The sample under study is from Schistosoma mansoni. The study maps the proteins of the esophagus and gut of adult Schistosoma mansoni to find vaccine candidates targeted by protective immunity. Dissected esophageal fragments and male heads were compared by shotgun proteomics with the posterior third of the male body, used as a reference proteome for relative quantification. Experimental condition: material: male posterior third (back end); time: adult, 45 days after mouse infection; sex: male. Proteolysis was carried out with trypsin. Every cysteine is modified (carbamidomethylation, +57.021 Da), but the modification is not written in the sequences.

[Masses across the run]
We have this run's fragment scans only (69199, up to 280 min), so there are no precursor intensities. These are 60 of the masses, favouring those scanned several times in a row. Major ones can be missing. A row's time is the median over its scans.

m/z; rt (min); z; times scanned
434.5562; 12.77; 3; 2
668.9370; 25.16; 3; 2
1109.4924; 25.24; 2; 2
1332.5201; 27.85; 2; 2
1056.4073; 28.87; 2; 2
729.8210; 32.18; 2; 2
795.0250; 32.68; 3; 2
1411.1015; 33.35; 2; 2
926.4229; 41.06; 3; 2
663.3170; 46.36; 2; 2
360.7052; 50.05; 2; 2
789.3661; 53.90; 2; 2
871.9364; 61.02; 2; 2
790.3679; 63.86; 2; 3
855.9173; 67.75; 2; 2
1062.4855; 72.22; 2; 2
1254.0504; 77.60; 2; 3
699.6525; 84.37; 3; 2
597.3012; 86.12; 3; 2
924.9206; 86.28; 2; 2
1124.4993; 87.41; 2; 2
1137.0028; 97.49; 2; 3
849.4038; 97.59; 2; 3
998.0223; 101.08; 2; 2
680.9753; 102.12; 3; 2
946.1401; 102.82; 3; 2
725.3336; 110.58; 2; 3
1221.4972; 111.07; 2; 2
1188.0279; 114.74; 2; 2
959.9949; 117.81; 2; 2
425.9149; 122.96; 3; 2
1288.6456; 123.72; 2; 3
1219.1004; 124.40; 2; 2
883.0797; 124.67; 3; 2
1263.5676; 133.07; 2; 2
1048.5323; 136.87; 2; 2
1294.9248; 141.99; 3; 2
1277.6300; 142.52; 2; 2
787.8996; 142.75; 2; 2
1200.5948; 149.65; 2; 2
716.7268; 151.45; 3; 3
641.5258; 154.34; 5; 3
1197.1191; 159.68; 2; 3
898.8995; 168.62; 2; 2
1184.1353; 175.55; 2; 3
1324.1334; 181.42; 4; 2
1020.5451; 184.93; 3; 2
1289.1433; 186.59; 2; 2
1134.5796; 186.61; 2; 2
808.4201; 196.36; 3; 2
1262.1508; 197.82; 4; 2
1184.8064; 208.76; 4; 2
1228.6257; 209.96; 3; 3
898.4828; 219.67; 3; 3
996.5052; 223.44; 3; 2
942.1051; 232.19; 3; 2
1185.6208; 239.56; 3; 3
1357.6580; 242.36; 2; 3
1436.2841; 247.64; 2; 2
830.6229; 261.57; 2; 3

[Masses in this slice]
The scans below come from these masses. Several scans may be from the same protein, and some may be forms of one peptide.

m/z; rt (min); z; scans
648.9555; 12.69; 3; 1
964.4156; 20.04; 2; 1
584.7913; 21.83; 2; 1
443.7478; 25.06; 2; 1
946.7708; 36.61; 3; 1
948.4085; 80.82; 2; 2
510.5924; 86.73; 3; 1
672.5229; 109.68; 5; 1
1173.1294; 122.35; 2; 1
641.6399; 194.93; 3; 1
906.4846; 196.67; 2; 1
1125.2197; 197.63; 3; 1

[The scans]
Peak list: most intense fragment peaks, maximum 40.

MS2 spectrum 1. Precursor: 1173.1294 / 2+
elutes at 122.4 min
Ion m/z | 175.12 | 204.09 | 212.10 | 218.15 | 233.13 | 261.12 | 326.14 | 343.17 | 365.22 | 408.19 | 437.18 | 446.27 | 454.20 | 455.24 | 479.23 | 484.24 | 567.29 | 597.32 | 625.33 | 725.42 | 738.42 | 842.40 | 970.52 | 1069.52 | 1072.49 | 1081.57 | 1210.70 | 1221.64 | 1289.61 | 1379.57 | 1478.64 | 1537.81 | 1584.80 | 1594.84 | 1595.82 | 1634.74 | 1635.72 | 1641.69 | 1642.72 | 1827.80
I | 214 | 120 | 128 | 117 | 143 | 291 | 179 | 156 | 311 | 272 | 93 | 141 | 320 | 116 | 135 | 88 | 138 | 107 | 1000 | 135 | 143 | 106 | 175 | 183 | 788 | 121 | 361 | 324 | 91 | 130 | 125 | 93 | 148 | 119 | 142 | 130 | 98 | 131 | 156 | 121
Fragment matches: 218.15 y(2) | 365.22 y(3) | 625.33 y(5) | 738.42 y(6) | 1537.81 y(14) | 1594.84 y(15) | 326.14 int PNN | 408.19 int PYF | 454.20 int PNNQ | 479.23 int PYFA | 484.24 int PDSLA | 567.29 int PNNQI | 597.32 int PDSLAL
Rank 1: LAPNNQIGSTKPDSLALPYFAK
Estimated confidence: 90%

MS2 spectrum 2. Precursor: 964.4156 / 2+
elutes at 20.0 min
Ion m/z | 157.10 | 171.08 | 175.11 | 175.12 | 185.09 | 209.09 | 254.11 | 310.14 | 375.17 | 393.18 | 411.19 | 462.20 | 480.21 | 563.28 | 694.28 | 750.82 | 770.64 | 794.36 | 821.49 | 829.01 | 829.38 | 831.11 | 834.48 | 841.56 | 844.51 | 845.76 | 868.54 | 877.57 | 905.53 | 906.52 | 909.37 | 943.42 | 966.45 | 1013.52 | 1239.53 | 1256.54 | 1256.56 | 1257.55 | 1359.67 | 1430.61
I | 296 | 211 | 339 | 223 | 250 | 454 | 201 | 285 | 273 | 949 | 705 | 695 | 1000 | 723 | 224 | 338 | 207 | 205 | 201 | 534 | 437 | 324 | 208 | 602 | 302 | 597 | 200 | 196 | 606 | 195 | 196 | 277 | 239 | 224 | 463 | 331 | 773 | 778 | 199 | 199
Fragment matches: 563.28 y(5) | 829.38 y(7) | 943.42 y(8) | 1256.56 y(11) | 1430.61 y(13) | 209.09 b(2) | 310.14 b(3) | 411.19 b(4) | 1239.53 y(11)-NH3 | 750.82 y(14)-NH3++ | 393.18 b(4)-H2O | 480.21 b(5)-H2O | 157.10 int SP-CO | 185.09 int SP | 694.28 int PTDNHE | 1257.55 y(11) 13C
Rank 1: (-17.03)-QPTTSSSPTDNHESQNSK
Estimated confidence: 90%

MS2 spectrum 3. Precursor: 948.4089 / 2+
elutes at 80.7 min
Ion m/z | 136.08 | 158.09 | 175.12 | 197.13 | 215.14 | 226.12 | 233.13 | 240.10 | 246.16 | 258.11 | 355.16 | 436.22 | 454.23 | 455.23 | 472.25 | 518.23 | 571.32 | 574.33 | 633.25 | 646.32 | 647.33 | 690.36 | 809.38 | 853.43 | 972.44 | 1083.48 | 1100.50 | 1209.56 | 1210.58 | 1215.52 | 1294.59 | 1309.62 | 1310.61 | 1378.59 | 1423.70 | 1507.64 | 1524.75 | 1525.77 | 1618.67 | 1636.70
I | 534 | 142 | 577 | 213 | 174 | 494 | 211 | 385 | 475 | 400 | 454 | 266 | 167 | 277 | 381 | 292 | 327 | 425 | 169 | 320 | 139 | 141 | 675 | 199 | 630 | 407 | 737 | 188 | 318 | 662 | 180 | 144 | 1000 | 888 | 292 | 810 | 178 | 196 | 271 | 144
Fragment matches: 175.12 y(1) | 246.16 y(2) | 472.25 y(4) | 646.32 y(6) | 809.38 y(7) | 972.44 y(8) | 1100.50 y(9) | 1215.52 y(10) | 1378.59 y(11) | 1507.64 y(12) | 518.23 b(4) | 158.09 y(1)-NH3 | 1083.48 y(9)-NH3 | 1618.67 y(13)-NH3 | 233.13 a(2) | 226.12 int PQ | 240.10 int QE-H2O | 258.11 int QE | 355.16 int PQE | 633.25 int PQEYD | 136.08 Imm-Y
Rank 1: YPQEYDQYYSSPEAR
Estimated confidence: 99%

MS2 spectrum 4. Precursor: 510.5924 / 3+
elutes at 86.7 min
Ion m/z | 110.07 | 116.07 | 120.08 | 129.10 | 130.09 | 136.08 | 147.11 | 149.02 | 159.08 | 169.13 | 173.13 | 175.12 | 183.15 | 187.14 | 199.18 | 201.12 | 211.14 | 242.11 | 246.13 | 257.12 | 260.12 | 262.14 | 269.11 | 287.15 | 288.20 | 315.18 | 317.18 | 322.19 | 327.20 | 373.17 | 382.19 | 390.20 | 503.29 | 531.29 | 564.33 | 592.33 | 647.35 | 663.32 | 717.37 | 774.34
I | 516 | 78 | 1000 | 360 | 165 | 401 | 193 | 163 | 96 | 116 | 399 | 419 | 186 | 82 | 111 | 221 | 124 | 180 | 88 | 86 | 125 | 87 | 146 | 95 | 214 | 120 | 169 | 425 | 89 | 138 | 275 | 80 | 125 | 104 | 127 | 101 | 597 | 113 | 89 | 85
Fragment matches: 147.11 y(1) | 262.14 y(2) | 390.20 y(3) | 503.29 y(4) | 663.32 y(5) | 382.19 b(3) | 592.33 b(5) | 129.10 y(1)-H2O | 130.09 y(1)-NH3 | 373.17 y(3)-NH3 | 774.34 y(6)-NH3 | 564.33 a(5) | 120.08 Imm-F
Rank 1: IMHPLFQCLQDK
Estimated confidence: 99%

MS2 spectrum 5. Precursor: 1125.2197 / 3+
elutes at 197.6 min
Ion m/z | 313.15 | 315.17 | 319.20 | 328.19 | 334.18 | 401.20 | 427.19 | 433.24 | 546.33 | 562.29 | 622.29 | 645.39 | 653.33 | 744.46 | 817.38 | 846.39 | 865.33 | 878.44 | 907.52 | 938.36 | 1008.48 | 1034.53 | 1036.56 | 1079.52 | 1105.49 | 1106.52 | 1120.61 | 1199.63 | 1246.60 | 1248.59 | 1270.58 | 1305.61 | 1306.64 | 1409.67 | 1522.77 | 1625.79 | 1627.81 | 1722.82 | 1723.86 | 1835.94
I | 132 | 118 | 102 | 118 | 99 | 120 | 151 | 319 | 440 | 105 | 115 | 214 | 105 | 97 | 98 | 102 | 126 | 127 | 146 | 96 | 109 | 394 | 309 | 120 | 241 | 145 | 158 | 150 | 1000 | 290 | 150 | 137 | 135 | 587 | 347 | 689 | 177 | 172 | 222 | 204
Fragment matches: 319.20 y(3) | 433.24 y(4) | 546.33 y(5) | 645.39 y(6) | 744.46 y(7) | 907.52 y(8) | 1036.56 y(9) | 1199.63 y(10) | 1625.79 y(14) | 334.18 b(3) | 562.29 b(5) | 1105.49 b(9) | 1305.61 b(11) | 313.15 int PNT | 427.19 int PNTN
Rank 1: YGIIDNWNEISIVCAPNTNYEYVVLNTAK
Estimated confidence: 90%
Further peaks fit a co-eluting peptide: QSVVISLLYPDIAIDEFGNR [z=2] - 315.17 b(3) | 622.29 y(5) | 1034.53 y(9) | 1246.60 y(11) | 1409.67 y(12)

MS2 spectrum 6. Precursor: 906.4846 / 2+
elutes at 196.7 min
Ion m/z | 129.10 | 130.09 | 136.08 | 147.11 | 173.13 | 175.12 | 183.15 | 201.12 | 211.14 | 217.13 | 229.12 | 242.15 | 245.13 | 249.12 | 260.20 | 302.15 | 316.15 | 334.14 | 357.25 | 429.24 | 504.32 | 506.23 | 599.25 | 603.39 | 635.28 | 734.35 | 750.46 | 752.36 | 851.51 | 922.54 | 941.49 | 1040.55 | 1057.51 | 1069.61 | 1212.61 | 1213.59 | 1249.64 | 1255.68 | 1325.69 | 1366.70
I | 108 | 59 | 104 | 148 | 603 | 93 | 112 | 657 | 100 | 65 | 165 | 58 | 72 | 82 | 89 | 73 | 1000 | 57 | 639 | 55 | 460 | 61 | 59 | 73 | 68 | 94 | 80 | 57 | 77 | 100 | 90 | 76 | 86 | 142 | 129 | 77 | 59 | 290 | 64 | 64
Fragment matches: 147.11 y(1) | 260.20 y(2) | 357.25 y(3) | 504.32 y(4) | 603.39 y(5) | 750.46 y(6) | 851.51 y(7) | 922.54 y(8) | 1069.61 y(9) | 1255.68 y(11) | 201.12 b(2) | 316.15 b(3) | 429.24 b(4) | 129.10 y(1)-H2O | 130.09 y(1)-NH3 | 1366.70 y(12)-NH3 | 173.13 a(2) | 183.15 int PL-CO | 211.14 int PL | 217.13 int FP-CO | 229.12 int LD | 242.15 int LQ | 245.13 int FP | 249.12 int TF | 334.14 int GEF
Rank 1: SLDLQGEFATFVFPLK
Estimated confidence: 99%
Further peaks fit a co-eluting peptide: TVESALGDVFFAAQTTR [z=2] - 175.12 y(1) | 941.49 y(8) | 1040.55 y(9) | 1212.61 y(11) | 1325.69 y(12)

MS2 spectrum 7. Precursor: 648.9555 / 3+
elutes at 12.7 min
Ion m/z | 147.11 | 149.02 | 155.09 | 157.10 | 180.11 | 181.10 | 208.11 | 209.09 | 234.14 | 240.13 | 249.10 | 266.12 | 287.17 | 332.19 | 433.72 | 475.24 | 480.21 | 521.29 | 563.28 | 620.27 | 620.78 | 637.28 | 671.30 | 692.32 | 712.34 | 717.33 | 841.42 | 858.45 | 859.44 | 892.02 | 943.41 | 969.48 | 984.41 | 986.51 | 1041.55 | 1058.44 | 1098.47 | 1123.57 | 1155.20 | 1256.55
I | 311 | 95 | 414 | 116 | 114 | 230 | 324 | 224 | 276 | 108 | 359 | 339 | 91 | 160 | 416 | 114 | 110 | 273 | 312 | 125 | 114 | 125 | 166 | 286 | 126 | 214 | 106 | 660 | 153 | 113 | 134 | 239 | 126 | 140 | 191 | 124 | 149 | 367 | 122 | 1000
Relative to scan 2, this peptide measures about 17.03 Da heavier. The peaks in common include scan 2's y(5), y(8) and y(11).
Fragment matches: 234.14 y(2) | 563.28 y(5) | 692.32 y(6) | 943.41 y(8) | 1058.44 y(9) | 1256.55 y(11) | 620.27 y(11)-NH3++ | 208.11 b(2)-H2O | 209.09 b(2)-NH3 | 671.30 b(7)-H2O | 984.41 b(10)-H2O | 1098.47 b(11)-H2O
Rank 1: QPTTSSSPTDNHESQNSK
Estimated confidence: 90%

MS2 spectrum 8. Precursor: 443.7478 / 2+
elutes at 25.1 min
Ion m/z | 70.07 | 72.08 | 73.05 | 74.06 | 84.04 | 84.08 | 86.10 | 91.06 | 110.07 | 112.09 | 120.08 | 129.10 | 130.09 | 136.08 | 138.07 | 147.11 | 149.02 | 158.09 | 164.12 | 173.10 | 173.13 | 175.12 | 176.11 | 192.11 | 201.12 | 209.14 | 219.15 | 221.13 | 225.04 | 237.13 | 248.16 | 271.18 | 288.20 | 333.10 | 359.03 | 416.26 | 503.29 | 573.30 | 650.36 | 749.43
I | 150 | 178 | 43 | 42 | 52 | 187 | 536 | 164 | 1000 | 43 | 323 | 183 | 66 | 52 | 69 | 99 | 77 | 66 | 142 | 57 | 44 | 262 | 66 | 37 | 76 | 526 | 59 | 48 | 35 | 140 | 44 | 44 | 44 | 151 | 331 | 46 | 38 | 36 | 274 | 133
Fragment matches: 175.12 y(1) | 288.20 y(2) | 503.29 y(4) | 650.36 y(5) | 749.43 y(6) | 237.13 b(2) | 158.09 y(1)-NH3 | 271.18 y(2)-NH3 | 209.14 a(2) | 72.08 Imm-V | 74.06 Imm-T | 86.10 Imm-L/I | 110.07 Imm-H | 112.09 Imm-R-NH3 | 120.08 Imm-F
Rank 1: HVFTNLR
Estimated confidence: 99%

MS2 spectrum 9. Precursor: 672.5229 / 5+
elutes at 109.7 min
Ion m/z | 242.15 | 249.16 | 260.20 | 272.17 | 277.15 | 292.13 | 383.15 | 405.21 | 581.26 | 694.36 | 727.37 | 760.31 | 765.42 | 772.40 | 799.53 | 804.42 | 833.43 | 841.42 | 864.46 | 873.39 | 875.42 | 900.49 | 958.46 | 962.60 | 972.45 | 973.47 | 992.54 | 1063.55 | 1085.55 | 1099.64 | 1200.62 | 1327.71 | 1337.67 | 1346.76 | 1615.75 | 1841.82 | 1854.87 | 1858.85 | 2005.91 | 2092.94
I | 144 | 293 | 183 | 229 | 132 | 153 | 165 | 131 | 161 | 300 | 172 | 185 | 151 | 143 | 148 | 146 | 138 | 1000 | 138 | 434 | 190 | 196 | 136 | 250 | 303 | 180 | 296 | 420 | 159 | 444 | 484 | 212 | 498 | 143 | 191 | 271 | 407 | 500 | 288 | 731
Fragment matches: 272.17 y(2) | 900.49 y(8) | 1063.55 y(9) | 1200.62 y(10) | 1337.67 y(11) | 1615.75 y(13) | 1858.85 y(15) | 2005.91 y(16) | 2092.94 y(17) | 277.15 b(2) | 405.21 b(3) | 1841.82 y(15)-NH3 | 249.16 a(2) | 292.13 int YQ
Rank 1: LYQPTYQSATLSFNEYDHHYNN(+0.98)GTLKPR
Estimated confidence: 65%
Alternatives: LYQPTYQSATLSFNEYDHHYN(+0.98)NGTLKPR 15%
The fragments leave the site open.

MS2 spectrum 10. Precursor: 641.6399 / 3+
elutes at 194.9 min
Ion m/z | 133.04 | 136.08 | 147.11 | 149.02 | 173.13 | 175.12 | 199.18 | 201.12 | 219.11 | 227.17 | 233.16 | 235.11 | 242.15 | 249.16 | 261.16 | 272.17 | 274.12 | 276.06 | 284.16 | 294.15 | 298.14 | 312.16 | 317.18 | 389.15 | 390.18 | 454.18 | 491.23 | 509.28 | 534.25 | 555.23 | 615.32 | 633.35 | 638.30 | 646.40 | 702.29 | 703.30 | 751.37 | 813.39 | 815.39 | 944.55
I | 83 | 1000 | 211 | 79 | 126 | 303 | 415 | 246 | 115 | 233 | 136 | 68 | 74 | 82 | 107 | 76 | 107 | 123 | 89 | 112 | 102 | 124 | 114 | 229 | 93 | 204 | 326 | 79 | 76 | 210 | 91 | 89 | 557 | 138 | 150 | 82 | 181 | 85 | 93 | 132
Fragment matches: 147.11 y(1) | 294.15 y(2) | 454.18 y(3) | 555.23 y(4) | 702.29 y(5) | 227.17 b(2) | 615.32 b(5) | 390.18 y(3)-CH4SO | 491.23 y(4)-CH4SO | 638.30 y(5)-CH4SO | 199.18 a(2) | 389.15 int IDC | 133.04 Imm-C(cam) | 136.08 Imm-Y
Rank 1: LLIDCLSEYLFTCM(+15.99)K picked at isotope +1
Estimated confidence: 99%

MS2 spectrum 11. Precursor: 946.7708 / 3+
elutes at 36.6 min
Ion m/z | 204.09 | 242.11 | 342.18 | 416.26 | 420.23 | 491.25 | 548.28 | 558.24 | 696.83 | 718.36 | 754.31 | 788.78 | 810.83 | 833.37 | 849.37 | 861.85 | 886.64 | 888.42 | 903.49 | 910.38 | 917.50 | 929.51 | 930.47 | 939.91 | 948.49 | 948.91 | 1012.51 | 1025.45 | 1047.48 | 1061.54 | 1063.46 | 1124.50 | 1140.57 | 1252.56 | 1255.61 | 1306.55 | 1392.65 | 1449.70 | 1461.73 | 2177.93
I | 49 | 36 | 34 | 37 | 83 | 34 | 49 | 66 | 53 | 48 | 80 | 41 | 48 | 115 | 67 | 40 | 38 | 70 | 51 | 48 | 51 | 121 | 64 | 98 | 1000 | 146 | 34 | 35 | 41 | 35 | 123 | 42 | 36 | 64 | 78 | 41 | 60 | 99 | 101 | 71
Fragment matches: 420.23 y(3) | 548.28 y(4) | 1449.70 y(12) | 754.31 b(7) | 1025.45 b(10) | 1124.50 b(11) | 1252.56 b(12) | 2177.93 b(20) | 242.11 b(3)-H2O | 910.38 b(9)-H2O
Rank 1: TSAENNHSSPVQHTQSNTEQIQCIK
Estimated confidence: 90%

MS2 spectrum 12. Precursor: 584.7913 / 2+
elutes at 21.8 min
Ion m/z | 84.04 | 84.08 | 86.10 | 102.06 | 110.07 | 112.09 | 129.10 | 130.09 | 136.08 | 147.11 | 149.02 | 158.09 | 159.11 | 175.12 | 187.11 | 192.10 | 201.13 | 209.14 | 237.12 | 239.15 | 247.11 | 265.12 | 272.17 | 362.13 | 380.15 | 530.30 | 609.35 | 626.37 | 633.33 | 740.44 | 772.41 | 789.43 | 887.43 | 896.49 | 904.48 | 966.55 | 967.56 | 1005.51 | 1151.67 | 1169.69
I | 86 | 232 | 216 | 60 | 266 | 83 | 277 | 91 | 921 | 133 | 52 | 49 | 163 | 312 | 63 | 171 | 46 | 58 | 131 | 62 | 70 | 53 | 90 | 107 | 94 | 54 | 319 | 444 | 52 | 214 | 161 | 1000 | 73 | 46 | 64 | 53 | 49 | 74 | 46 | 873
Fragment matches: 175.12 y(1) | 272.17 y(2) | 626.37 y(5) | 789.43 y(6) | 1005.51 y(8) | 265.12 b(2) | 380.15 b(3) | 158.09 y(1)-NH3 | 609.35 y(5)-NH3 | 772.41 y(6)-NH3 | 887.43 y(7)-NH3 | 247.11 b(2)-H2O | 362.13 b(3)-H2O | 237.12 a(2) | 112.09 Imm-R-NH3 | 136.08 Imm-Y
Rank 1: YTDYPTRPR
Estimated confidence: 99%

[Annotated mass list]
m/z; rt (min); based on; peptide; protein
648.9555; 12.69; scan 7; QPTTSSSPTDNHESQNSK; DH domain-containing protein (A0A3Q0KQR6)
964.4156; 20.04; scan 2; (-17.03)-QPTTSSSPTDNHESQNSK; DH domain-containing protein (A0A3Q0KQR6)
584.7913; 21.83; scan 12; YTDYPTRPR; DH domain-containing protein (A0A3Q0KQR6)
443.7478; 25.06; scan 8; HVFTNLR; DH domain-containing protein (A0A3Q0KQR6)
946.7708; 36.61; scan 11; TSAENNHSSPVQHTQSNTEQIQCIK; DH domain-containing protein (A0A3Q0KQR6)
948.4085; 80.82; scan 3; YPQEYDQYYSSPEAR; DH domain-containing protein (A0A3Q0KQR6)
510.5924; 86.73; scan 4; IMHPLFQCLQDK; DH domain-containing protein (A0A3Q0KQR6)
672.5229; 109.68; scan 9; LYQPTYQSATLSFNEYDHHYNN(+0.98)GTLKPR (uncertain); DH domain-containing protein (A0A3Q0KQR6), if the peptide is right
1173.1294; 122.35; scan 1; LAPNNQIGSTKPDSLALPYFAK; DH domain-containing protein (A0A3Q0KQR6)
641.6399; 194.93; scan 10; LLIDCLSEYLFTCM(+15.99)K picked at isotope +1; DH domain-containing protein (A0A3Q0KQR6)
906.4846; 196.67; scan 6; SLDLQGEFATFVFPLK; DH domain-containing protein (A0A3Q0KQR6)
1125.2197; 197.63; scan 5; YGIIDNWNEISIVCAPNTNYEYVVLNTAK; DH domain-containing protein (A0A3Q0KQR6)

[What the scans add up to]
- Scans 1, 2, 3, 4, 5, 6, 7, 8, 10, 11 and 12: 10 peptides of DH domain-containing protein (A0A3Q0KQR6). These scans cover residues 289-295, 643-657, 664-672, 750-774, 830-851, 903-947, 950-965 and 975-1003 of its 1239 residues. Scan 9 may belong here too.